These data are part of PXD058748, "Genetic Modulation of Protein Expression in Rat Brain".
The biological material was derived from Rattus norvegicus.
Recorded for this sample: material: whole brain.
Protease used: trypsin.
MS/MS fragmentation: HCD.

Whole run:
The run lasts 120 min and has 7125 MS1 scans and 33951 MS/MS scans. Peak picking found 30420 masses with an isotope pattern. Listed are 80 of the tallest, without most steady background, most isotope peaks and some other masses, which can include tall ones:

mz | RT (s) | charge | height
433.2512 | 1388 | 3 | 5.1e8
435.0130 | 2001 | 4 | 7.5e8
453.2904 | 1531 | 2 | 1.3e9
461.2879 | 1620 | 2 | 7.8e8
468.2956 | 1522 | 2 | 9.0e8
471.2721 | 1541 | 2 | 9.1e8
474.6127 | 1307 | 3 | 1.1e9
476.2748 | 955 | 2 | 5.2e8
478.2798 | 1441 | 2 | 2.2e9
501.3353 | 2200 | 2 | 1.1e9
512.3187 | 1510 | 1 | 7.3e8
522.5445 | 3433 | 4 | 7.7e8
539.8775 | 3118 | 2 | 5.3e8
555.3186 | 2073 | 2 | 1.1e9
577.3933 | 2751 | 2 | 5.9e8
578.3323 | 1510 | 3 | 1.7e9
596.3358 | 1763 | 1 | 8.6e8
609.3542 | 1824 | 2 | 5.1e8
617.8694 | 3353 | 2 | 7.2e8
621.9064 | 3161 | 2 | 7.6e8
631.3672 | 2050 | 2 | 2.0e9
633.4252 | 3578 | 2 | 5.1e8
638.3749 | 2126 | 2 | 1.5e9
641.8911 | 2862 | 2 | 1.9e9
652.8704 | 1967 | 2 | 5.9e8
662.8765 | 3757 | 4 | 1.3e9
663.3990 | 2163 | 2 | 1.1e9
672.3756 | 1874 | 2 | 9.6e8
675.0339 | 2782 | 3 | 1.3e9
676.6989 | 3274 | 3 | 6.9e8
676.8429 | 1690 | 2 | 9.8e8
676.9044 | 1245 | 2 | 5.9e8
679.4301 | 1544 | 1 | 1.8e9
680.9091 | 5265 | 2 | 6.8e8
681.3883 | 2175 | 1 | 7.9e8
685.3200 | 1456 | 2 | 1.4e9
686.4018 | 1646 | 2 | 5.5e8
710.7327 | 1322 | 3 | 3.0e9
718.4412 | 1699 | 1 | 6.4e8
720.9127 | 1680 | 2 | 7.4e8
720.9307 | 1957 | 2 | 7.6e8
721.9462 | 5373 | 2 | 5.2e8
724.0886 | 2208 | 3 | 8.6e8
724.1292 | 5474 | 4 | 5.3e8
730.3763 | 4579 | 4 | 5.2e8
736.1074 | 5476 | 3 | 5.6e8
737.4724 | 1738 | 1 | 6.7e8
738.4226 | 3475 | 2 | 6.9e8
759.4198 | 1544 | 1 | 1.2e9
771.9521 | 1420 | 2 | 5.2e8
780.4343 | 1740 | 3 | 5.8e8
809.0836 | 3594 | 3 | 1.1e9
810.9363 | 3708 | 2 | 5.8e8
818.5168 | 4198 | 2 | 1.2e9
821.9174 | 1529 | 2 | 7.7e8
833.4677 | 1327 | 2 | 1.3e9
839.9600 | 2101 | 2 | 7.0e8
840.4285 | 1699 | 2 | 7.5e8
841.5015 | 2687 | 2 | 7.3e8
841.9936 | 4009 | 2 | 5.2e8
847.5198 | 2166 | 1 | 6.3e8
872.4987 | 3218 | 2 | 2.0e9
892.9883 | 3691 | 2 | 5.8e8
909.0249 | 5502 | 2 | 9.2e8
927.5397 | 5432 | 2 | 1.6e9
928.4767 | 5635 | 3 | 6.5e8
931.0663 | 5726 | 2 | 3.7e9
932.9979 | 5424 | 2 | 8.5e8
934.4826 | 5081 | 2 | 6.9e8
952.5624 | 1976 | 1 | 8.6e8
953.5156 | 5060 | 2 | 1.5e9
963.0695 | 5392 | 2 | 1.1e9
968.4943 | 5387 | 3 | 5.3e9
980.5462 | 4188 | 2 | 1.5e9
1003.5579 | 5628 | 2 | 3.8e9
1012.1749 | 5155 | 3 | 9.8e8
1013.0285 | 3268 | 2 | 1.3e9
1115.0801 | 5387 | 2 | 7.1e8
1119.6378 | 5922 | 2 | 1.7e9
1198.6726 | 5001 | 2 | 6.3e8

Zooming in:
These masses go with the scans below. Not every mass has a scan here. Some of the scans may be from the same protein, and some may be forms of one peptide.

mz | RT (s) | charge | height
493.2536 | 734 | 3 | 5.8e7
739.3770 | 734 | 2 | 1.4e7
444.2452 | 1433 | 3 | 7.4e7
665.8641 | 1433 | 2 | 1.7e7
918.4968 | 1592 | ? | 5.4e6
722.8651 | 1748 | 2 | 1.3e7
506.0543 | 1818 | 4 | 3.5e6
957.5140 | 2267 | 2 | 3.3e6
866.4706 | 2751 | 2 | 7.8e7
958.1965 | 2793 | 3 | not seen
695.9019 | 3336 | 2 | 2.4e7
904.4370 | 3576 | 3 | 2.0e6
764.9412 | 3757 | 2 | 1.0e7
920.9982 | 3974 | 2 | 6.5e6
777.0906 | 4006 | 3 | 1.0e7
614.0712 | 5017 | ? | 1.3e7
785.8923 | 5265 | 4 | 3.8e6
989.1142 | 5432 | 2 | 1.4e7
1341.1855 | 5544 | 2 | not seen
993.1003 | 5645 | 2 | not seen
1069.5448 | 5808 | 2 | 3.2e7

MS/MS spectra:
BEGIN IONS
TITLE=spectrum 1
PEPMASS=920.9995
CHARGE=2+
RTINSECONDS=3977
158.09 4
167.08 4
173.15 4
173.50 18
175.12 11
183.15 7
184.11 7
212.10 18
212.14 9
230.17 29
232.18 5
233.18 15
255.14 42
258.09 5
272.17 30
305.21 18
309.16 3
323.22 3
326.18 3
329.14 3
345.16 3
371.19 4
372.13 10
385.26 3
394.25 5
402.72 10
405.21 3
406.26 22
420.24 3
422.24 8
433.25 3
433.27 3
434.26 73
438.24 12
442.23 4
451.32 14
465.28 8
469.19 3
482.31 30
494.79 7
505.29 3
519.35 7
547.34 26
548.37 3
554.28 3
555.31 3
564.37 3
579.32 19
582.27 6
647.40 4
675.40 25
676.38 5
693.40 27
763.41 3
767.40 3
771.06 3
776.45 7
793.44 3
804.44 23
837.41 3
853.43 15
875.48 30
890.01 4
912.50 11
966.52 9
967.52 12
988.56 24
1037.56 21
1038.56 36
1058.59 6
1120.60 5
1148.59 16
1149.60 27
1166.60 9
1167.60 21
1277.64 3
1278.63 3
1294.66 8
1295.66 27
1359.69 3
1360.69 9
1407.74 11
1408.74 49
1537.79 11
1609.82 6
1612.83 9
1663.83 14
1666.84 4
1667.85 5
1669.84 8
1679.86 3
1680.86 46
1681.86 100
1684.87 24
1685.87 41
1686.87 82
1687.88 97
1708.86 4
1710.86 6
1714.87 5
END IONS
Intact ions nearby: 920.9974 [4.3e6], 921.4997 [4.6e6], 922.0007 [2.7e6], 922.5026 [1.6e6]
Sequences that fit:
* [TMTpro]-ELQEALC[Carbamidomethyl]PNPLPR - 0.99
Protein: Huntingtin-associated protein 1 (Hap1, P54256)
Matched peaks:
| m/z | ion |
|---|---|
| 175.12 | y1 +R |
| 272.17 | y2 +P |
| 385.26 | y3 +L |
| 482.31 | y4 +P |
| 693.40 | y6 +PN |
| 853.43 | y7 +C[Carbamidomethyl] |
| 966.52 | y8 +L |
| 1037.56 | y9 +A |
| 1166.60 | y10 +E |
| 1294.66 | y11 +Q |
| 1407.74 | y12 +L |
| 434.26 | b1 +[TMTpro]-E |
| 547.34 | b2 +L |
| 675.40 | b3 +Q |
| 804.44 | b4 +E |
| 875.48 | b5 +A |
| 988.56 | b6 +L |
| 1148.59 | b7 +C[Carbamidomethyl] |
| 1359.69 | b9 +PN |
| 158.09 | y1-NH3 |
| 255.14 | y2-NH3 |
| 465.28 | y4-NH3 |
| 579.32 | y5-NH3 |
| 676.38 | y6-NH3 |
| 1277.64 | y11-NH3 |
| 406.26 | a1 |
| 519.35 | a2 |
| 647.40 | a3 |
| 776.45 | a4 |
| 1120.60 | a7 |
| 309.16 | int PNP |
| 329.14 | int QEA |
| 345.16 | int ALC[Carbamidomethyl] |
| 371.19 | int LQE |
| 372.13 | int C[Carbamidomethyl]PN |
| 422.24 | int PNPL |
| 442.23 | int LQEA |
| 469.19 | int C[Carbamidomethyl]PNP |
| 305.21 | tag ion |
| 1278.63 | y11-NH3+i |

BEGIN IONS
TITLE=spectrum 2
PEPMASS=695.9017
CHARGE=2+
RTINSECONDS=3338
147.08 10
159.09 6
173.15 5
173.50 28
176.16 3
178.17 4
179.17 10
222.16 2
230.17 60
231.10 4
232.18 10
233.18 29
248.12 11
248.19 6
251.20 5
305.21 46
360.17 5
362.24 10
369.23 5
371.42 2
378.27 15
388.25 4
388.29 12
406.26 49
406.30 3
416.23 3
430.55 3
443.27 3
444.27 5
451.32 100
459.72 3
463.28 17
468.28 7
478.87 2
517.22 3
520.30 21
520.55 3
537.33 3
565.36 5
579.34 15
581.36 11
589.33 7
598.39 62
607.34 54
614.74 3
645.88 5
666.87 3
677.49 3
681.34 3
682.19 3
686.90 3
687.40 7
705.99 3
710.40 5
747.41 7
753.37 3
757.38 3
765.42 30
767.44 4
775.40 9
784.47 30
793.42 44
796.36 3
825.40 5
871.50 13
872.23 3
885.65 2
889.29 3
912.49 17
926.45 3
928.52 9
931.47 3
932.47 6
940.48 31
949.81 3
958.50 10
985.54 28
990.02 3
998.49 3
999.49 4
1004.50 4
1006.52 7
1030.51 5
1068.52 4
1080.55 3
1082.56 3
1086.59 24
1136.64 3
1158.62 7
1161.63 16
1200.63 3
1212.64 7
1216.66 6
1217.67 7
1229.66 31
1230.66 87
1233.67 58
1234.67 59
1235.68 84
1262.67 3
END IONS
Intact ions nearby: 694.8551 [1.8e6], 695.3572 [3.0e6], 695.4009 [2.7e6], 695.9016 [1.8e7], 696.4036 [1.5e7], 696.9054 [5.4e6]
Sequences that fit:
* [TMTpro]-TGGSWFK[TMTpro] - 0.99
Protein: Sodium/potassium-transporting ATPase subunit beta-1 (Atp1b1, P07340)
Matched peaks:
| m/z | ion |
|---|---|
| 451.32 | y1 +K[TMTpro] |
| 598.39 | y2 +F |
| 784.47 | y3 +W |
| 871.50 | y4 +S |
| 928.52 | y5 +G |
| 985.54 | y6 +G |
| 406.26 | b1 +[TMTpro]-T |
| 463.28 | b2 +G |
| 520.30 | b3 +G |
| 607.34 | b4 +S |
| 793.42 | b5 +W |
| 940.48 | b6 +F |
| 581.36 | y2-NH3 |
| 767.44 | y3-NH3 |
| 589.33 | b4-H2O |
| 775.40 | b5-H2O |
| 378.27 | a1 |
| 579.34 | a4 |
| 765.42 | a5 |
| 912.49 | a6 |
| 686.90 | precursor-H2O²⁺ |
| 159.09 | imm(W) |
| 305.21 | tag ion |

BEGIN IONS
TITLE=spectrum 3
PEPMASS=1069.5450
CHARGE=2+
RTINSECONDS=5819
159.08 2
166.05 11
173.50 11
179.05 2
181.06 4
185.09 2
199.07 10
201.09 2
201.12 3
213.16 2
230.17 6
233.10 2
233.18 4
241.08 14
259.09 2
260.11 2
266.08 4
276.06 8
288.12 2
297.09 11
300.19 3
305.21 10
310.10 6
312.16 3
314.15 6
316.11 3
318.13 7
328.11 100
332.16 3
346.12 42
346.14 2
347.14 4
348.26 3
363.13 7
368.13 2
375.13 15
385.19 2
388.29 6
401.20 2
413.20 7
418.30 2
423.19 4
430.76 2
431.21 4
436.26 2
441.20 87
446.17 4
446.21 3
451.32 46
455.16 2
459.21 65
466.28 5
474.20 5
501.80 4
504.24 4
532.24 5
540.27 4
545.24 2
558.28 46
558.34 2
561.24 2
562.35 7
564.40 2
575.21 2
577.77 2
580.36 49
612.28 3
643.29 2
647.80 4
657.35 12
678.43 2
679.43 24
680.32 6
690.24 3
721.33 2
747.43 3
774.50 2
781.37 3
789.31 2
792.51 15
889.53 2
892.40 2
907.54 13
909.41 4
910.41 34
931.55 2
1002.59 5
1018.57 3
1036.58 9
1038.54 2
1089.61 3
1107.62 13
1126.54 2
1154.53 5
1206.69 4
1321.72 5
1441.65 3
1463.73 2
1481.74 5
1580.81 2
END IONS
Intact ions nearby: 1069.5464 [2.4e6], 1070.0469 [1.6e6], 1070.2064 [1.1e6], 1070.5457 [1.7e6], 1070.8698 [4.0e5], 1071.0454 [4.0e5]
Sequences that fit:
* [Acetyl]-SESLVVC[Carbamidomethyl]DVAEDLVEK[TMTpro] - 0.99
Protein: Glia maturation factor beta (Gmfb, Q63228)
Matched peaks:
| m/z | ion |
|---|---|
| 451.32 | y1 +K[TMTpro] |
| 580.36 | y2 +E |
| 679.43 | y3 +V |
| 792.51 | y4 +L |
| 907.54 | y5 +D |
| 1036.58 | y6 +E |
| 1107.62 | y7 +A |
| 1206.69 | y8 +V |
| 1321.72 | y9 +D |
| 1481.74 | y10 +C[Carbamidomethyl] |
| 1580.81 | y11 +V |
| 259.09 | b2 +[Acetyl]-SE |
| 346.12 | b3 +S |
| 459.21 | b4 +L |
| 558.28 | b5 +V |
| 657.35 | b6 +V |
| 562.35 | y2-H2O |
| 774.50 | y4-H2O |
| 889.53 | y5-H2O |
| 1018.57 | y6-H2O |
| 1089.61 | y7-H2O |
| 1463.73 | y10-H2O |
| 241.08 | b2-H2O |
| 328.11 | b3-H2O |
| 441.20 | b4-H2O |
| 540.27 | b5-H2O |
| 1441.65 | b13-H2O |
| 318.13 | a3 |
| 431.21 | a4 |
| 201.09 | int AE |
| 201.12 | int SL |
| 213.16 | int LV |
| 260.11 | int VC[Carbamidomethyl] |
| 276.06 | int C[Carbamidomethyl]D |
| 300.19 | int SLV |
| 316.11 | int AED |
| 375.13 | int VC[Carbamidomethyl]D |
| 446.17 | int C[Carbamidomethyl]DVA |
| 474.20 | int VVC[Carbamidomethyl]D |
| 305.21 | tag ion |

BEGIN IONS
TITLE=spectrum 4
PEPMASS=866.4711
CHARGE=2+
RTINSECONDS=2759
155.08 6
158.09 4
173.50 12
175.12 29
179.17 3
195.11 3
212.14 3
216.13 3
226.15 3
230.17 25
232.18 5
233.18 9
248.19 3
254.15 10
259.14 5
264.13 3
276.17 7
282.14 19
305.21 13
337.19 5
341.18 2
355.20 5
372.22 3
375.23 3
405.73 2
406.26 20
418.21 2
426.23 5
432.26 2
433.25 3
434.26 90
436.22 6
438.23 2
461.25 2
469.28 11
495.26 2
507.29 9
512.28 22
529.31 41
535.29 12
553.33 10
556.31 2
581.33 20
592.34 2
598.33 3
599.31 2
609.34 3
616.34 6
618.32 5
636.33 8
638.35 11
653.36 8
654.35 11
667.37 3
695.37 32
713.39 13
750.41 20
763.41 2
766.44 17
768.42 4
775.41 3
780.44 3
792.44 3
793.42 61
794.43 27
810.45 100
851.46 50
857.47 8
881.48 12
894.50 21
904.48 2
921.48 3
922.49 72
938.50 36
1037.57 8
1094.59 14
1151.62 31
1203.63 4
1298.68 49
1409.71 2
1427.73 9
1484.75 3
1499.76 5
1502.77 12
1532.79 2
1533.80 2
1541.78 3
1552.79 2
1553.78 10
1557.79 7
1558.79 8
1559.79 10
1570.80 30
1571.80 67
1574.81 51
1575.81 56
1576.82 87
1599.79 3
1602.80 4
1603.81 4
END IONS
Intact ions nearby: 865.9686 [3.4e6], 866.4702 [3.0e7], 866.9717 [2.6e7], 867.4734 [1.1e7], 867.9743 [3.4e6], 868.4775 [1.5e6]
Sequences that fit:
* [TMTpro]-EFGGVGAPPSPGVTR - 0.99
Protein: Synaptojanin-1 (Synj1, Q62910)
Matched peaks:
| m/z | ion |
|---|---|
| 175.12 | y1 +R |
| 276.17 | y2 +T |
| 375.23 | y3 +V |
| 432.26 | y4 +G |
| 529.31 | y5 +P |
| 616.34 | y6 +S |
| 713.39 | y7 +P |
| 810.45 | y8 +P |
| 405.73 | y8²⁺ |
| 881.48 | y9 +A |
| 938.50 | y10 +G |
| 1037.57 | y11 +V |
| 1094.59 | y12 +G |
| 1151.62 | y13 +G |
| 1298.68 | y14 +F |
| 434.26 | b1 +[TMTpro]-E |
| 581.33 | b2 +F |
| 638.35 | b3 +G |
| 695.37 | b4 +G |
| 794.43 | b5 +V |
| 851.46 | b6 +G |
| 922.49 | b7 +A |
| 1203.63 | b10 +PPS |
| 158.09 | y1-NH3 |
| 259.14 | y2-NH3 |
| 512.28 | y5-NH3 |
| 598.33 | y6-H2O |
| 599.31 | y6-NH3 |
| 792.44 | y8-H2O |
| 793.42 | y8-NH3 |
| 921.48 | y10-NH3 |
| 904.48 | b7-H2O |
| 406.26 | a1 |
| 553.33 | a2 |
| 667.37 | a4 |
| 766.44 | a5 |
| 894.50 | a7 |
| 857.47 | precursor-H2O²⁺ |
| 155.08 | int PG |
| 195.11 | int PP |
| 254.15 | int PGV |
| 264.13 | int PPS-H2O |
| 282.14 | int PPS |
| 341.18 | int SPGV |
| 355.20 | int PGVT |
| 436.22 | int PPSPG |
| 438.23 | int PSPGV |
| 535.29 | int PPSPGV |
| 305.21 | tag ion |

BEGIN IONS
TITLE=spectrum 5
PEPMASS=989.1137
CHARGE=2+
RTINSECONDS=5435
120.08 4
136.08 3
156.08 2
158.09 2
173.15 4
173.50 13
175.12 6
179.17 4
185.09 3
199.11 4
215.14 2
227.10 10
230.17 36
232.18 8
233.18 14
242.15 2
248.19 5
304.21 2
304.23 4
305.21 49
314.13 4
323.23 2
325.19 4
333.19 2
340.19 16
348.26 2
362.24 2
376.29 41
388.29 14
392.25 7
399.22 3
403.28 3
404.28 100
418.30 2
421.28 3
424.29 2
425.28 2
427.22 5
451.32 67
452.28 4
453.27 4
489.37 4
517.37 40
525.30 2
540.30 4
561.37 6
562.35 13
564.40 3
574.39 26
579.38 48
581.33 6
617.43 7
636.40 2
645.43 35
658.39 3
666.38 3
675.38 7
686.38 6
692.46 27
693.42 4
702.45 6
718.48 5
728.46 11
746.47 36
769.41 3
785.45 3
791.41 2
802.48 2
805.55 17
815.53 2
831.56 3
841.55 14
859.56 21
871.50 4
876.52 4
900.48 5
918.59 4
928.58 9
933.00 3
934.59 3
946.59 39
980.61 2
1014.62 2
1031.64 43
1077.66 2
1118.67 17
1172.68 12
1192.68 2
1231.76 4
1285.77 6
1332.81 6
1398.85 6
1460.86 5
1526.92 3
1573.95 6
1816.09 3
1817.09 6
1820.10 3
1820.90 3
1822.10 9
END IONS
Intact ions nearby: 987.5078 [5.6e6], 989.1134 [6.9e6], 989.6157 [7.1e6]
Sequences that fit:
* [TMTpro]-VLGATLSPELIQK[TMTpro] - 0.99
Protein: Aminopeptidase (Npepps, F1M9V7)
Matched peaks:
| m/z | ion |
|---|---|
| 451.32 | y1 +K[TMTpro] |
| 579.38 | y2 +Q |
| 692.46 | y3 +I |
| 805.55 | y4 +L |
| 934.59 | y5 +E |
| 1031.64 | y6 +P |
| 1118.67 | y7 +S |
| 1231.76 | y8 +L |
| 1332.81 | y9 +T |
| 1460.86 | y11 +GA |
| 1573.95 | y12 +L |
| 404.28 | b1 +[TMTpro]-V |
| 517.37 | b2 +L |
| 574.39 | b3 +G |
| 645.43 | b4 +A |
| 746.47 | b5 +T |
| 859.56 | b6 +L |
| 946.59 | b7 +S |
| 1172.68 | b9 +PE |
| 1285.77 | b10 +L |
| 1398.85 | b11 +I |
| 1526.92 | b12 +Q |
| 561.37 | y2-H2O |
| 562.35 | y2-NH3 |
| 1014.62 | y6-NH3 |
| 658.39 | y9-NH3²⁺ |
| 693.42 | y10-H2O²⁺ |
| 728.46 | b5-H2O |
| 841.55 | b6-H2O |
| 928.58 | b7-H2O |
| 376.29 | a1 |
| 489.37 | a2 |
| 617.43 | a4 |
| 718.48 | a5 |
| 831.56 | a6 |
| 918.59 | a7 |
| 185.09 | int SP |
| 199.11 | int PE-CO |
| 215.14 | int TL |
| 227.10 | int PE |
| 242.15 | int IQ |
| 314.13 | int SPE |
| 340.19 | int PEL |
| 399.22 | int TLSP |
| 427.22 | int LSPE |
| 453.27 | int PELI |
| 581.33 | int PELIQ |
| 305.21 | tag ion |

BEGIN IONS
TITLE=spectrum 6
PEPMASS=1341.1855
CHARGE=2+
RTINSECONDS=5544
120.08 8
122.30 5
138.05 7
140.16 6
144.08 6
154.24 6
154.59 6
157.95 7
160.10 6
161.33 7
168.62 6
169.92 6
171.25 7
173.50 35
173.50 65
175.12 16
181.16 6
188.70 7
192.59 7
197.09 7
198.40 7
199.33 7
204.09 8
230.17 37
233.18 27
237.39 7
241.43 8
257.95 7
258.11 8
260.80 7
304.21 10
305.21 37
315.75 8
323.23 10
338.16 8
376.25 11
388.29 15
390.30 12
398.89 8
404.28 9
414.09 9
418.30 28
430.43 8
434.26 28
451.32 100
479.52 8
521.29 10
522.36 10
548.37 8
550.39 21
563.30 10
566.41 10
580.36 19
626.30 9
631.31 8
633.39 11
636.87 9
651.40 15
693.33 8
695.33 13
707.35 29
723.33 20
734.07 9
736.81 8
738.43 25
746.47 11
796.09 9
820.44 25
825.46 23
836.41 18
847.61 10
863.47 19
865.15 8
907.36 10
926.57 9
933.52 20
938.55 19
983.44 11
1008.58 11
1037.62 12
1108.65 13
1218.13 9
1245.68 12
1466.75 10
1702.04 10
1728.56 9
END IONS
Sequences that fit:
* [TMTpro]-EEC[Carbamidomethyl]LM[Oxidation]FESGAVAVLSSAEK[TMTpro] - 0.99
Protein: Synaptojanin-1 (Synj1, Q62910)
Matched peaks:
| m/z | ion |
|---|---|
| 451.32 | y1 +K[TMTpro] |
| 580.36 | y2 +E |
| 651.40 | y3 +A |
| 738.43 | y4 +S |
| 825.46 | y5 +S |
| 938.55 | y6 +L |
| 1037.62 | y7 +V |
| 1108.65 | y8 +A |
| 434.26 | b1 +[TMTpro]-E |
| 563.30 | b2 +E |
| 723.33 | b3 +C[Carbamidomethyl] |
| 836.41 | b4 +L |
| 983.44 | b5 +M[Oxidation] |
| 633.39 | y3-H2O |
| 695.33 | a3 |
| 120.08 | imm(F) |
| 305.21 | tag ion |

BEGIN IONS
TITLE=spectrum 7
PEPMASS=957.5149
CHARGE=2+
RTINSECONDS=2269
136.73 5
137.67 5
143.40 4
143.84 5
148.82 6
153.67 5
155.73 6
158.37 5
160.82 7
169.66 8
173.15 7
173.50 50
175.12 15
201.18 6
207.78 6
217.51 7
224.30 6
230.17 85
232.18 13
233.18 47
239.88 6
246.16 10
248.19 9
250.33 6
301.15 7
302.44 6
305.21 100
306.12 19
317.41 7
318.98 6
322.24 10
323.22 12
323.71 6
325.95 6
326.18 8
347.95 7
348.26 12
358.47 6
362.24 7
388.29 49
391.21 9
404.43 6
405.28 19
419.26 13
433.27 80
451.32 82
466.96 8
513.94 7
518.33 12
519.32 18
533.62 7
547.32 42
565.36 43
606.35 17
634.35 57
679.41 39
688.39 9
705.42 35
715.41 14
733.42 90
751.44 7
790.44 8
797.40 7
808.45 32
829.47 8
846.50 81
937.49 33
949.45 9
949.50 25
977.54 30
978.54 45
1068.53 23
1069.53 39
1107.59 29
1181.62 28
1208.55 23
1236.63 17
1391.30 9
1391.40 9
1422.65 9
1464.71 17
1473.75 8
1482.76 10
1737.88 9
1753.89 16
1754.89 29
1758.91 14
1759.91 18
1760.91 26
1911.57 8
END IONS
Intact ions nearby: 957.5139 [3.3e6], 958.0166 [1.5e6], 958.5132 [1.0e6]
Sequences that fit:
* [TMTpro]-QNSVLMEENNK[TMTpro] - 0.99
Protein: Huntingtin-associated protein 1 (Hap1, P54256)
Matched peaks:
| m/z | ion |
|---|---|
| 451.32 | y1 +K[TMTpro] |
| 565.36 | y2 +N |
| 679.41 | y3 +N |
| 808.45 | y4 +E |
| 937.49 | y5 +E |
| 1068.53 | y6 +M |
| 1181.62 | y7 +L |
| 433.27 | b1 +[TMTpro]-Q |
| 547.32 | b2 +N |
| 634.35 | b3 +S |
| 733.42 | b4 +V |
| 846.50 | b5 +L |
| 977.54 | b6 +M |
| 790.44 | y4-H2O |
| 715.41 | b4-H2O |
| 829.47 | b5-NH3 |
| 405.28 | a1 |
| 519.32 | a2 |
| 606.35 | a3 |
| 705.42 | a4 |
| 301.15 | int NSV |
| 305.21 | tag ion |

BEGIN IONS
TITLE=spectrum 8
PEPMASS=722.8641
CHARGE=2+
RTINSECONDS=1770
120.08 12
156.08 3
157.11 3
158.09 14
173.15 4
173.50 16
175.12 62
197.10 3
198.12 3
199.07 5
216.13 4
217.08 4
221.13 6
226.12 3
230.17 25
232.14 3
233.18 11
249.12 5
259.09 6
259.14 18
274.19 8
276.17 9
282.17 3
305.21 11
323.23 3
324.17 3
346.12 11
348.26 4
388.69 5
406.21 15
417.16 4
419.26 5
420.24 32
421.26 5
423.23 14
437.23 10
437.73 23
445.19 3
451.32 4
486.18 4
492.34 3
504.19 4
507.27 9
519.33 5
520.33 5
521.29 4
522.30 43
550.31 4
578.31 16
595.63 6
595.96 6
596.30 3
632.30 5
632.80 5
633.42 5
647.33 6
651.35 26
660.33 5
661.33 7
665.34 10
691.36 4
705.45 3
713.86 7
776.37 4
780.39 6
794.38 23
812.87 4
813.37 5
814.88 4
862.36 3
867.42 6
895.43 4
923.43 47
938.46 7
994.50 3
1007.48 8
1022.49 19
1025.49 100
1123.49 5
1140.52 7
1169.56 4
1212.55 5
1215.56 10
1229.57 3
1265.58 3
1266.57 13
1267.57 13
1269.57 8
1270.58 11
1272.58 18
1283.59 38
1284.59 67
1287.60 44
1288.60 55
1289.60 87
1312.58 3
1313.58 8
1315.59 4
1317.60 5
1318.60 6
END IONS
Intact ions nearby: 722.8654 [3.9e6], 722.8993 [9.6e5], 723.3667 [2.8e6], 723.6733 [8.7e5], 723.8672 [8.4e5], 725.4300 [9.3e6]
Sequences that fit:
* [TMTpro]-DSASEEVFTR - 0.99
Protein: Ubiquitin-protein ligase E3C (Ube3c, D3ZHB7)
Matched peaks:
| m/z | ion |
|---|---|
| 175.12 | y1 +R |
| 276.17 | y2 +T |
| 423.23 | y3 +F |
| 522.30 | y4 +V |
| 651.35 | y5 +E |
| 780.39 | y6 +E |
| 867.42 | y7 +S |
| 938.46 | y8 +A |
| 1025.49 | y9 +S |
| 420.24 | b1 +[TMTpro]-D |
| 507.27 | b2 +S |
| 578.31 | b3 +A |
| 665.34 | b4 +S |
| 794.38 | b5 +E |
| 923.43 | b6 +E |
| 1022.49 | b7 +V |
| 1169.56 | b8 +F |
| 157.11 | y1-H2O |
| 158.09 | y1-NH3 |
| 259.14 | y2-NH3 |
| 406.21 | y3-NH3 |
| 1007.48 | y9-H2O |
| 647.33 | b4-H2O |
| 776.37 | b5-H2O |
| 550.31 | a3 |
| 895.43 | a6 |
| 994.50 | a7 |
| 713.86 | precursor-H2O²⁺ |
| 199.07 | int SE-H2O |
| 217.08 | int SE |
| 221.13 | int FT-CO |
| 249.12 | int FT |
| 259.09 | int EE |
| 346.12 | int SEE |
| 417.16 | int ASEE |
| 445.19 | int SEEV |
| 120.08 | imm(F) |
| 305.21 | tag ion |

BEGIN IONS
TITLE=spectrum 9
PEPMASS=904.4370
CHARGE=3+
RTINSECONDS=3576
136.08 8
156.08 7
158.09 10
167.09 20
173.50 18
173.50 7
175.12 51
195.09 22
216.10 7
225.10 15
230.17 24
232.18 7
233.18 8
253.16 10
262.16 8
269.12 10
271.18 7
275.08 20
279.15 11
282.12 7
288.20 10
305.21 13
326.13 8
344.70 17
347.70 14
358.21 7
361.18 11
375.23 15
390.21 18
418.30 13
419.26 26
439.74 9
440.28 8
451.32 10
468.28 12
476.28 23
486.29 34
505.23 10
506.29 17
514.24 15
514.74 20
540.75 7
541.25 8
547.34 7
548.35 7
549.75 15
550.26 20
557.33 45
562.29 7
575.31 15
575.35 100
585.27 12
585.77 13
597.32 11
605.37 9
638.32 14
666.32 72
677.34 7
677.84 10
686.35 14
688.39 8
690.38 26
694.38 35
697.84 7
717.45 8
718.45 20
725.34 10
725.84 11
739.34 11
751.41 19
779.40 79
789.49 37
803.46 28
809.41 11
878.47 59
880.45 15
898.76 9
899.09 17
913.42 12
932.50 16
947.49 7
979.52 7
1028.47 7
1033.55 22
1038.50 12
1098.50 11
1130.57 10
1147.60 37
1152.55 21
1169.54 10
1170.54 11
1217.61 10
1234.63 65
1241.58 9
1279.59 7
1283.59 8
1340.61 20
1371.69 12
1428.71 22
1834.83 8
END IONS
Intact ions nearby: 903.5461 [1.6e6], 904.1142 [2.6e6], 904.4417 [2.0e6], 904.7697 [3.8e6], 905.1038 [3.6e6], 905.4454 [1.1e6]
Sequences that fit:
* [TMTpro]-NSC[Carbamidomethyl]IVC[Carbamidomethyl]NMGHSNTEIDVTSLR - 0.99
Protein: Adenosylhomocysteinase-like 1 (Ahcyl1, A0A8L2UQN5)
Matched peaks:
| m/z | ion |
|---|---|
| 175.12 | y1 +R |
| 288.20 | y2 +L |
| 375.23 | y3 +S |
| 476.28 | y4 +T |
| 575.35 | y5 +V |
| 690.38 | y6 +D |
| 803.46 | y7 +I |
| 932.50 | y8 +E |
| 1033.55 | y9 +T |
| 1147.60 | y10 +N |
| 1234.63 | y11 +S |
| 1371.69 | y12 +H |
| 686.35 | y12²⁺ |
| 1428.71 | y13 +G |
| 419.26 | b1 +[TMTpro]-N |
| 506.29 | b2 +S |
| 666.32 | b3 +C[Carbamidomethyl] |
| 779.40 | b4 +I |
| 878.47 | b5 +V |
| 1038.50 | b6 +C[Carbamidomethyl] |
| 1152.55 | b7 +N |
| 1283.59 | b8 +M |
| 1340.61 | b9 +G |
| 739.34 | b10²⁺ +H |
| 158.09 | y1-NH3 |
| 271.18 | y2-NH3 |
| 358.21 | y3-NH3 |
| 1130.57 | y10-NH3 |
| 677.34 | y12-H2O²⁺ |
| 638.32 | a3 |
| 751.41 | a4 |
| 898.76 | precursor-NH3³⁺ |
| 167.09 | int GH-CO |
| 195.09 | int GH |
| 216.10 | int NT |
| 225.10 | int HS |
| 275.08 | int C[Carbamidomethyl]N |
| 282.12 | int GHS |
| 326.13 | int MGH |
| 305.21 | tag ion |
| 677.84 | y12-H2O²⁺+i |
| 899.09 | precursor-NH3³⁺+i |

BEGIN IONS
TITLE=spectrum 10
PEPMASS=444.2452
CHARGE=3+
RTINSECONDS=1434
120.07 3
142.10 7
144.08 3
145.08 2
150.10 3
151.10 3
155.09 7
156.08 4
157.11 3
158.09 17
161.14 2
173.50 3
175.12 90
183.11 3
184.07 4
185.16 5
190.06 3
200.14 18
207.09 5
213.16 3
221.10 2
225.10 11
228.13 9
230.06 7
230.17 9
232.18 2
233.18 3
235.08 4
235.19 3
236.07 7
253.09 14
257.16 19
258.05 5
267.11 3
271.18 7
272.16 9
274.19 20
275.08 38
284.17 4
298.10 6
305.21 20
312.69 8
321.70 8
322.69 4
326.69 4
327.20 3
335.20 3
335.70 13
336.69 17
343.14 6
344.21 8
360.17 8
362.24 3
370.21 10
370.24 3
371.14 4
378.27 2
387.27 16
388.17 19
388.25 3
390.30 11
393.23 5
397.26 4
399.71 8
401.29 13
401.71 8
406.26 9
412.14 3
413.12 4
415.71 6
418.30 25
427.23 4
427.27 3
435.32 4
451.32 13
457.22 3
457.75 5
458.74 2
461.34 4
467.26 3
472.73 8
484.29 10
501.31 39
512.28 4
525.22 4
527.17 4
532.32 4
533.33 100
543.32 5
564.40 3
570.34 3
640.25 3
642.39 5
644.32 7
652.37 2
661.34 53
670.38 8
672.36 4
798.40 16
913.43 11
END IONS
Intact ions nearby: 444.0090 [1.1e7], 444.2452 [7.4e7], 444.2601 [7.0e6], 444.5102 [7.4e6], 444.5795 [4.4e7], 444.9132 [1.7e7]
Sequences that fit:
* [TMTpro]-LDHC[Carbamidomethyl]NIVR - 0.99
Protein: Glycogen synthase kinase-3 alpha (Gsk3a, P18265) (or a close relative)
Matched peaks:
| m/z | ion |
|---|---|
| 175.12 | y1 +R |
| 274.19 | y2 +V |
| 387.27 | y3 +I |
| 501.31 | y4 +N |
| 661.34 | y5 +C[Carbamidomethyl] |
| 798.40 | y6 +H |
| 399.71 | y6²⁺ |
| 913.43 | y7 +D |
| 457.22 | y7²⁺ |
| 418.30 | b1 +[TMTpro]-L |
| 533.33 | b2 +D |
| 670.38 | b3 +H |
| 335.70 | b3²⁺ |
| 415.71 | b4²⁺ +C[Carbamidomethyl] |
| 472.73 | b5²⁺ +N |
| 157.11 | y1-H2O |
| 158.09 | y1-NH3 |
| 257.16 | y2-NH3 |
| 370.24 | y3-NH3 |
| 484.29 | y4-NH3 |
| 644.32 | y5-NH3 |
| 652.37 | b3-H2O |
| 326.69 | b3-H2O²⁺ |
| 390.30 | a1 |
| 642.39 | a3 |
| 185.16 | int IV-CO |
| 200.14 | int NI-CO |
| 213.16 | int IV |
| 225.10 | int DH-CO |
| 228.13 | int NI |
| 253.09 | int DH |
| 275.08 | int C[Carbamidomethyl]N |
| 298.10 | int HC[Carbamidomethyl] |
| 327.20 | int NIV |
| 388.17 | int C[Carbamidomethyl]NI |
| 412.14 | int HC[Carbamidomethyl]N |
| 413.12 | int DHC[Carbamidomethyl] |
| 525.22 | int HC[Carbamidomethyl]NI |
| 527.17 | int DHC[Carbamidomethyl]N |
| 305.21 | tag ion |

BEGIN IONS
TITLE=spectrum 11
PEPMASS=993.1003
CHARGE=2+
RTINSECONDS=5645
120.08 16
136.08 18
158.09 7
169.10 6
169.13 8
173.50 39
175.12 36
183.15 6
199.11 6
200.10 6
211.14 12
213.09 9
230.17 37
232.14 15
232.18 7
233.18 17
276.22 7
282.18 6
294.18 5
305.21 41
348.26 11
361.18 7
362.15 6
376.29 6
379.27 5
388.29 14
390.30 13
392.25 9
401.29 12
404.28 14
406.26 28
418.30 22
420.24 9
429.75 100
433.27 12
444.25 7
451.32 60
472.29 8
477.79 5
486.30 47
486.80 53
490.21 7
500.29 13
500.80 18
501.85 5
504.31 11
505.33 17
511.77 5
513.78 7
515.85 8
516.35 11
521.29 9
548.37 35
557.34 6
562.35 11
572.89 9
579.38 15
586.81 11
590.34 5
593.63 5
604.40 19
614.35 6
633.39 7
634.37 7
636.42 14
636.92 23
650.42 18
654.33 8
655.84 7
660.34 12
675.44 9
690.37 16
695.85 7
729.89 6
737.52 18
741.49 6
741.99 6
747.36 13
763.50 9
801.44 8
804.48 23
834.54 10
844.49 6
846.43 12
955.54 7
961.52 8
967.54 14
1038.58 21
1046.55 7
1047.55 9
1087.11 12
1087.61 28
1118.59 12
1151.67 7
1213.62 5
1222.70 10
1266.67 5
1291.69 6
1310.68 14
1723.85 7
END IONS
Sequences that fit:
* [TMTpro]-TVVAEYAIALAQK[TMTpro] - 0.99
Protein: SKI2 subunit of superkiller complex (Skic2, A0ABK0KVJ4)
Matched peaks:
| m/z | ion |
|---|---|
| 451.32 | y1 +K[TMTpro] |
| 579.38 | y2 +Q |
| 650.42 | y3 +A |
| 763.50 | y4 +L |
| 834.54 | y5 +A |
| 406.26 | b1 +[TMTpro]-T |
| 505.33 | b2 +V |
| 604.40 | b3 +V |
| 675.44 | b4 +A |
| 804.48 | b5 +E |
| 967.54 | b6 +Y |
| 1038.58 | b7 +A |
| 1151.67 | b8 +I |
| 1222.70 | b9 +A |
| 562.35 | y2-NH3 |
| 633.39 | y3-NH3 |
| 136.08 | imm(Y) |
| 305.21 | tag ion |

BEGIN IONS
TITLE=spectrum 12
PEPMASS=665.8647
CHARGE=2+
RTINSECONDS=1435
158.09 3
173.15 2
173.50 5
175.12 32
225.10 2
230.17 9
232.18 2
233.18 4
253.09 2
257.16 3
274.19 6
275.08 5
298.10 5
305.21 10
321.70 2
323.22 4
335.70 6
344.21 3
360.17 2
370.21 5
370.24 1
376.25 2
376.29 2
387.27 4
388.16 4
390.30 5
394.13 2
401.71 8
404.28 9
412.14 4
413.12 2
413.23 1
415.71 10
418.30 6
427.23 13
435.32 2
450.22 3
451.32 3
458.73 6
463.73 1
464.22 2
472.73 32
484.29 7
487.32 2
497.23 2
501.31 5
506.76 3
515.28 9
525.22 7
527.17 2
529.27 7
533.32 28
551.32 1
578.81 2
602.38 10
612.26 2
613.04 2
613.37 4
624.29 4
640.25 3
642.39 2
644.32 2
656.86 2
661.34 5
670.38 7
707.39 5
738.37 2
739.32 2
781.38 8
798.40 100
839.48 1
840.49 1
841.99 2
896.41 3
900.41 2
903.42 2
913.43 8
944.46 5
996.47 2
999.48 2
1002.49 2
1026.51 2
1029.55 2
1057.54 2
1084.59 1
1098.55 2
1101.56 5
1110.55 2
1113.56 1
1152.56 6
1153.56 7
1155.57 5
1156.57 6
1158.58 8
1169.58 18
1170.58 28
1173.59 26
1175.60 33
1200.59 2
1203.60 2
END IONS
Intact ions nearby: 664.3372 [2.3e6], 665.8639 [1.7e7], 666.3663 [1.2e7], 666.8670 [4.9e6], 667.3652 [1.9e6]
Same neutral mass as scan 10, in a different charge state and at about the same time. Shared peaks include that scan's b5²⁺, y1, y2, y3, y4, y5, y6 and y7.
Sequences that fit:
* [TMTpro]-LDHC[Carbamidomethyl]NIVR - 0.99
Protein: Glycogen synthase kinase-3 alpha (Gsk3a, P18265) (or a close relative)
Matched peaks:
| m/z | ion |
|---|---|
| 175.12 | y1 +R |
| 274.19 | y2 +V |
| 387.27 | y3 +I |
| 501.31 | y4 +N |
| 661.34 | y5 +C[Carbamidomethyl] |
| 798.40 | y6 +H |
| 913.43 | y7 +D |
| 418.30 | b1 +[TMTpro]-L |
| 533.32 | b2 +D |
| 670.38 | b3 +H |
| 415.71 | b4²⁺ +C[Carbamidomethyl] |
| 944.46 | b5 +N |
| 472.73 | b5²⁺ |
| 1057.54 | b6 +I |
| 529.27 | b6²⁺ |
| 578.81 | b7²⁺ +V |
| 158.09 | y1-NH3 |
| 257.16 | y2-NH3 |
| 370.24 | y3-NH3 |
| 484.29 | y4-NH3 |
| 644.32 | y5-NH3 |
| 781.38 | y6-NH3 |
| 896.41 | y7-NH3 |
| 463.73 | b5-H2O²⁺ |
| 464.22 | b5-NH3²⁺ |
| 390.30 | a1 |
| 642.39 | a3 |
| 1029.55 | a6 |
| 656.86 | precursor-H2O²⁺ |
| 225.10 | int DH-CO |
| 253.09 | int DH |
| 275.08 | int C[Carbamidomethyl]N |
| 298.10 | int HC[Carbamidomethyl] |
| 388.16 | int C[Carbamidomethyl]NI |
| 412.14 | int HC[Carbamidomethyl]N |
| 413.12 | int DHC[Carbamidomethyl] |
| 525.22 | int HC[Carbamidomethyl]NI |
| 527.17 | int DHC[Carbamidomethyl]N |
| 305.21 | tag ion |

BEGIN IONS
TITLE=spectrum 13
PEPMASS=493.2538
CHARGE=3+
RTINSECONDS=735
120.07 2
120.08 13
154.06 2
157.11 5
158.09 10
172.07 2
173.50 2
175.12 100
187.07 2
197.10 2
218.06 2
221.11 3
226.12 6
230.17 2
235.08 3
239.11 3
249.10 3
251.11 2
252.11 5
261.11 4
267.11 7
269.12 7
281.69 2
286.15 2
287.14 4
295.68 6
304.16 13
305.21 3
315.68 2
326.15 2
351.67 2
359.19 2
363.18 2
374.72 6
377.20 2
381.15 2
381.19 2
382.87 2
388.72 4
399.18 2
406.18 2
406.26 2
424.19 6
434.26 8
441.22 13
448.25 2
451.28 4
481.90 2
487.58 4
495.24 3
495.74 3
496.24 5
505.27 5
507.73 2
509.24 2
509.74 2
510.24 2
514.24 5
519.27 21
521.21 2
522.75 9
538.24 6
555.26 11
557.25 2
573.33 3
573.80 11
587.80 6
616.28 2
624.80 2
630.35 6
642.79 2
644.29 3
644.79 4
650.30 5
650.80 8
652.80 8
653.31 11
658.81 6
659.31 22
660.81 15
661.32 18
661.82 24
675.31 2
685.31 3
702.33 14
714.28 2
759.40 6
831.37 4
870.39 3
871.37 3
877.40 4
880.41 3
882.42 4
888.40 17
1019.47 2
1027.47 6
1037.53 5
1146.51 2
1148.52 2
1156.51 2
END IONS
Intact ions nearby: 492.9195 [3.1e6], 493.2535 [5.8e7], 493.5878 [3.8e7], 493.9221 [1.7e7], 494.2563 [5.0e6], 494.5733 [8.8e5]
Sequences that fit:
* [TMTpro]-ERGEFNHER - 0.99
Protein: Sodium/potassium-transporting ATPase subunit beta-1 (Atp1b1, P07340)
Matched peaks:
| m/z | ion |
|---|---|
| 175.12 | y1 +R |
| 304.16 | y2 +E |
| 441.22 | y3 +H |
| 221.11 | y3²⁺ |
| 555.26 | y4 +N |
| 702.33 | y5 +F |
| 351.67 | y5²⁺ |
| 831.37 | y6 +E |
| 888.40 | y7 +G |
| 522.75 | y8²⁺ +R |
| 434.26 | b1 +[TMTpro]-E |
| 295.68 | b2²⁺ +R |
| 388.72 | b4²⁺ +GE |
| 1037.53 | b6 +FN |
| 519.27 | b6²⁺ |
| 587.80 | b7²⁺ +H |
| 157.11 | y1-H2O |
| 158.09 | y1-NH3 |
| 286.15 | y2-H2O |
| 287.14 | y2-NH3 |
| 424.19 | y3-NH3 |
| 538.24 | y4-NH3 |
| 685.31 | y5-NH3 |
| 870.39 | y7-H2O |
| 871.37 | y7-NH3 |
| 1027.47 | y8-NH3 |
| 514.24 | y8-NH3²⁺ |
| 573.33 | b2-NH3 |
| 630.35 | b3-NH3 |
| 315.68 | b3-NH3²⁺ |
| 759.40 | b4-NH3 |
| 406.26 | a1 |
| 487.58 | precursor-NH3³⁺ |
| 187.07 | int GE |
| 239.11 | int HE-CO |
| 249.10 | int HE-H2O |
| 252.11 | int NH |
| 267.11 | int HE |
| 381.15 | int NHE |
| 399.18 | int FNH |
| 120.08 | imm(F) |
| 305.21 | tag ion |

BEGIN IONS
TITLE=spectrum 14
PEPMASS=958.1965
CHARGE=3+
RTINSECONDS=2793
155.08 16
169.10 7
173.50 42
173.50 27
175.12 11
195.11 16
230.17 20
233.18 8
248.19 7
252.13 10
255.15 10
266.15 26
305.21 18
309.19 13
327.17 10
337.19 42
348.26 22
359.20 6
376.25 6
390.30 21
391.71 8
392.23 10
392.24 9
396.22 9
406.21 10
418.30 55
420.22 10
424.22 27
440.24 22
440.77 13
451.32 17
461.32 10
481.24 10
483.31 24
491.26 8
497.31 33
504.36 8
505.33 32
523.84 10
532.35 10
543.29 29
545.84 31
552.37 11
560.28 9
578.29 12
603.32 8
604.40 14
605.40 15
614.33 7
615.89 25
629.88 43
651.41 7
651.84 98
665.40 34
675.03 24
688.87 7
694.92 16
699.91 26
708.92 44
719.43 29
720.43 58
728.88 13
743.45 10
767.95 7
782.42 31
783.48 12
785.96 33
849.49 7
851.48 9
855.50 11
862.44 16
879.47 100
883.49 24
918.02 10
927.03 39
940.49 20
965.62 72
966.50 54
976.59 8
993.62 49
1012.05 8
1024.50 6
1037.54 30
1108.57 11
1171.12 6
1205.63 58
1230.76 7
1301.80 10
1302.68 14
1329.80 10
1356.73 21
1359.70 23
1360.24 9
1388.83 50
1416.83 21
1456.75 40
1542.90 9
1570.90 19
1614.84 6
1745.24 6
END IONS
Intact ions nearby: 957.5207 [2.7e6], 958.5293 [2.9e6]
Sequences that fit:
* [TMTpro]-RAPPGPLPPAASPGPPAASPPAAPSSPR - 0.99
Protein: Potassium/sodium hyperpolarization-activated cyclic nucleotide-gated channel 2 (Hcn2, Q9JKA9)
Matched peaks:
| m/z | ion |
|---|---|
| 175.12 | y1 +R |
| 359.20 | y3 +SP |
| 543.29 | y5 +PS |
| 614.33 | y6 +A |
| 782.42 | y8 +PA |
| 391.71 | y8²⁺ |
| 879.47 | y9 +P |
| 440.24 | y9²⁺ |
| 966.50 | y10 +S |
| 1037.54 | y11 +A |
| 1108.57 | y12 +A |
| 1205.63 | y13 +P |
| 603.32 | y13²⁺ |
| 1302.68 | y14 +P |
| 651.84 | y14²⁺ |
| 1359.70 | y15 +G |
| 1456.75 | y16 +P |
| 728.88 | y16²⁺ |
| 940.49 | y21²⁺ |
| 1171.12 | y26²⁺ |
| 461.32 | b1 +[TMTpro]-R |
| 532.35 | b2 +A |
| 783.48 | b5 +PPG |
| 392.24 | b5²⁺ |
| 440.77 | b6²⁺ +P |
| 993.62 | b7 +L |
| 497.31 | b7²⁺ |
| 545.84 | b8²⁺ +P |
| 629.88 | b10²⁺ +PA |
| 1329.80 | b11 +A |
| 665.40 | b11²⁺ |
| 1416.83 | b12 +S |
| 708.92 | b12²⁺ |
| 1570.90 | b14 +PG |
| 785.96 | b14²⁺ |
| 255.15 | y2-NH3 |
| 862.44 | y9-NH3 |
| 976.59 | b7-NH3 |
| 699.91 | b12-H2O²⁺ |
| 504.36 | a2 |
| 965.62 | a7 |
| 1301.80 | a11 |
| 1388.83 | a12 |
| 1542.90 | a14 |
| 155.08 | int PG |
| 169.10 | int AP |
| 195.11 | int PP |
| 252.13 | int PPG |
| 266.15 | int APP |
| 327.17 | int PAAS |
| 337.19 | int PPAA |
| 420.22 | int PGPPA |
| 424.22 | int PPAAS |
| 481.24 | int PAASPG |
| 491.26 | int PGPPAA |
| 305.21 | tag ion |

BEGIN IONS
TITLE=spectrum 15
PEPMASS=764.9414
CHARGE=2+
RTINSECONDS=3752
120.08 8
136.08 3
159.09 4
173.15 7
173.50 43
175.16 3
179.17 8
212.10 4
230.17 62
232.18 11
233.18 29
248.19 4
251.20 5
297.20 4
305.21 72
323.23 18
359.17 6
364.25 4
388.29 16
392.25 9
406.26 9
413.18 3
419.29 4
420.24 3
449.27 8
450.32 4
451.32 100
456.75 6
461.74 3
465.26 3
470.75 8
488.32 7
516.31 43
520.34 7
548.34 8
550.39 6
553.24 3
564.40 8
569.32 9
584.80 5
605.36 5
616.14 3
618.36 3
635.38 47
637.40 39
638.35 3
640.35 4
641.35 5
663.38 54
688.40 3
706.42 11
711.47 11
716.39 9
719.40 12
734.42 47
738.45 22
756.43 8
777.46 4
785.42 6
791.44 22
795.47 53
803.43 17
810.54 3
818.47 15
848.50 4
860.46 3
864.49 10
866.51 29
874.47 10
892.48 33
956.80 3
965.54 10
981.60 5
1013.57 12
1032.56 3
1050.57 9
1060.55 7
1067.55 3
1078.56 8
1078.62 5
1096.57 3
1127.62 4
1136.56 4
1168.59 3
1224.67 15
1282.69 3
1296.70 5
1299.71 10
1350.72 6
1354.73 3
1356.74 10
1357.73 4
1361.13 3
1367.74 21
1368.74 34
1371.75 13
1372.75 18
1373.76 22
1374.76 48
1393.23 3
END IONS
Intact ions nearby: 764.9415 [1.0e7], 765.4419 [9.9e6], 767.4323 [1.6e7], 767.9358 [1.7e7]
Sequences that fit:
* [TMTpro]-PNFAGTWK[TMTpro] - 0.99
Protein: Cellular retinoic acid-binding protein 1 (Crabp1, P62966)
Matched peaks:
| m/z | ion |
|---|---|
| 451.32 | y1 +K[TMTpro] |
| 637.40 | y2 +W |
| 738.45 | y3 +T |
| 795.47 | y4 +G |
| 866.51 | y5 +A |
| 1013.57 | y6 +F |
| 1127.62 | y7 +N |
| 516.31 | b2 +[TMTpro]-PN |
| 663.38 | b3 +F |
| 734.42 | b4 +A |
| 791.44 | b5 +G |
| 892.48 | b6 +T |
| 1078.56 | b7 +W |
| 777.46 | y4-H2O |
| 848.50 | y5-H2O |
| 874.47 | b6-H2O |
| 1060.55 | b7-H2O |
| 488.32 | a2 |
| 635.38 | a3 |
| 706.42 | a4 |
| 864.49 | a6 |
| 1050.57 | a7 |
| 756.43 | precursor-NH3²⁺ |
| 120.08 | imm(F) |
| 159.09 | imm(W) |
| 305.21 | tag ion |

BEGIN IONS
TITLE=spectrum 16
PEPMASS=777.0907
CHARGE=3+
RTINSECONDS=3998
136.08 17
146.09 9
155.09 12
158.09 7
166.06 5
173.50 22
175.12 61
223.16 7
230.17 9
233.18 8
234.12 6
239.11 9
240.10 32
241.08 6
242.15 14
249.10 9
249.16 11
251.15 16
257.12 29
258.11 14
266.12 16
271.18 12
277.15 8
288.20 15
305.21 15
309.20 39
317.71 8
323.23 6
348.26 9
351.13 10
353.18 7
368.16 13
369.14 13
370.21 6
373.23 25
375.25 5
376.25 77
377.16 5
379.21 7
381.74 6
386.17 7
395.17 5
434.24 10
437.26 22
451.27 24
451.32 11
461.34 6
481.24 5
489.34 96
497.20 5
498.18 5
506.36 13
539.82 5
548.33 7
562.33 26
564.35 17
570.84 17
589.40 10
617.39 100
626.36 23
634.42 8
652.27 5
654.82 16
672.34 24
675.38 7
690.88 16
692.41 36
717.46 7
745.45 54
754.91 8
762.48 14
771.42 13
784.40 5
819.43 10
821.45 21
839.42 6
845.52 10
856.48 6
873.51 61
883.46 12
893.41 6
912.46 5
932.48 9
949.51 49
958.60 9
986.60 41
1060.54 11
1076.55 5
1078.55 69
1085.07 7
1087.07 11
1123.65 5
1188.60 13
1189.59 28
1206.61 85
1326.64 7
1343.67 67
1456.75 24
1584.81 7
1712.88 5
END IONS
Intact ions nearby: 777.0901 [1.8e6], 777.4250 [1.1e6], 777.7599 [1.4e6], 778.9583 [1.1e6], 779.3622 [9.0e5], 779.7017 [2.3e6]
Sequences that fit:
* [TMTpro]-ALQQQLHQEQEQLYLR - 0.99
Protein: CDP-diacylglycerol--glycerol-3-phosphate 3-phosphatidyltransferase (Pgs1, A6HL41)
Matched peaks:
| m/z | ion |
|---|---|
| 175.12 | y1 +R |
| 288.20 | y2 +L |
| 451.27 | y3 +Y |
| 564.35 | y4 +L |
| 692.41 | y5 +Q |
| 821.45 | y6 +E |
| 949.51 | y7 +Q |
| 1078.55 | y8 +E |
| 1206.61 | y9 +Q |
| 1343.67 | y10 +H |
| 672.34 | y10²⁺ |
| 1456.75 | y11 +L |
| 1584.81 | y12 +Q |
| 1712.88 | y13 +Q |
| 376.25 | b1 +[TMTpro]-A |
| 489.34 | b2 +L |
| 617.39 | b3 +Q |
| 745.45 | b4 +Q |
| 873.51 | b5 +Q |
| 986.60 | b6 +L |
| 1123.65 | b7 +H |
| 562.33 | b7²⁺ |
| 626.36 | b8²⁺ +Q |
| 690.88 | b9²⁺ +E |
| 754.91 | b10²⁺ +Q |
| 819.43 | b11²⁺ +E |
| 883.46 | b12²⁺ +Q |
| 158.09 | y1-NH3 |
| 271.18 | y2-NH3 |
| 434.24 | y3-NH3 |
| 675.38 | y5-NH3 |
| 932.48 | y7-NH3 |
| 1060.54 | y8-H2O |
| 1188.60 | y9-H2O |
| 1189.59 | y9-NH3 |
| 1326.64 | y10-NH3 |
| 784.40 | y12-NH3²⁺ |
| 912.46 | y14-NH3²⁺ |
| 856.48 | b5-NH3 |
| 348.26 | a1 |
| 461.34 | a2 |
| 589.40 | a3 |
| 717.46 | a4 |
| 845.52 | a5 |
| 958.60 | a6 |
| 771.42 | precursor-NH3³⁺ |
| 223.16 | int LH-CO |
| 240.10 | int QE-H2O |
| 242.15 | int LQ |
| 249.16 | int LY-CO |
| 251.15 | int LH |
| 257.12 | int QQ |
| 258.11 | int QE |
| 266.12 | int HQ |
| 277.15 | int LY |
| 368.16 | int QEQ-H2O |
| 370.21 | int LQQ |
| 377.16 | int HQE-H2O |
| 379.21 | int QLH |
| 386.17 | int QEQ |
| 395.17 | int HQE |
| 136.08 | imm(Y) |
| 305.21 | tag ion |

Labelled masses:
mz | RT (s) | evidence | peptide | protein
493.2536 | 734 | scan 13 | [TMTpro]-ERGEFNHER | Atp1b1
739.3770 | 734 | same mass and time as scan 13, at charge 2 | [TMTpro]-ERGEFNHER | Atp1b1
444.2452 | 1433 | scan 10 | [TMTpro]-LDHC[Carbamidomethyl]NIVR | Gsk3a (or a close relative)
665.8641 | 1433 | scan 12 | [TMTpro]-LDHC[Carbamidomethyl]NIVR | Gsk3a (or a close relative)
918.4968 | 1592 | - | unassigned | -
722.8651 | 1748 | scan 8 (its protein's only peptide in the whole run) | [TMTpro]-DSASEEVFTR | Ube3c (rests on one peptide)
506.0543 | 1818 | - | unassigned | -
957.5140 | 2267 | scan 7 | [TMTpro]-QNSVLMEENNK[TMTpro] | Hap1
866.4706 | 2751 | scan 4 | [TMTpro]-EFGGVGAPPSPGVTR | Synj1
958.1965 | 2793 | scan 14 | [TMTpro]-RAPPGPLPPAASPGPPAASPPAAPSSPR | Hcn2
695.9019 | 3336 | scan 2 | [TMTpro]-TGGSWFK[TMTpro] | Atp1b1
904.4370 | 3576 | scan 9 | [TMTpro]-NSC[Carbamidomethyl]IVC[Carbamidomethyl]NMGHSNTEIDVTSLR | Ahcyl1
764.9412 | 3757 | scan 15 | [TMTpro]-PNFAGTWK[TMTpro] | Crabp1
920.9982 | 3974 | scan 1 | [TMTpro]-ELQEALC[Carbamidomethyl]PNPLPR | Hap1
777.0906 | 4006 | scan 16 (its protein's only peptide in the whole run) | [TMTpro]-ALQQQLHQEQEQLYLR | Pgs1 (rests on one peptide)
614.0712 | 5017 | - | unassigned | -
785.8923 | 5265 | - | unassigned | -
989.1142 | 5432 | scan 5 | [TMTpro]-VLGATLSPELIQK[TMTpro] | Npepps
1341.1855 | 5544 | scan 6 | [TMTpro]-EEC[Carbamidomethyl]LM[Oxidation]FESGAVAVLSSAEK[TMTpro] | Synj1
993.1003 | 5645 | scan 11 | [TMTpro]-TVVAEYAIALAQK[TMTpro] | Skic2
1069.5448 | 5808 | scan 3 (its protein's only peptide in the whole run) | [Acetyl]-SESLVVC[Carbamidomethyl]DVAEDLVEK[TMTpro] | Gmfb (rests on one peptide)

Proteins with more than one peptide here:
- Scans 1 and 7: 2 peptides of Huntingtin-associated protein 1 (Hap1, P54256). These scans cover residues 127-139 and 174-184 of its 629 residues.
- Scans 2 and 13: 2 peptides of Sodium/potassium-transporting ATPase subunit beta-1 (Atp1b1, P07340). These scans cover residues 28-34 and 135-143 of its 304 residues.
- Scans 4 and 6: 2 peptides of Synaptojanin-1 (Synj1, Q62910). These scans cover residues 28-46 and 1138-1152 of its 1574 residues.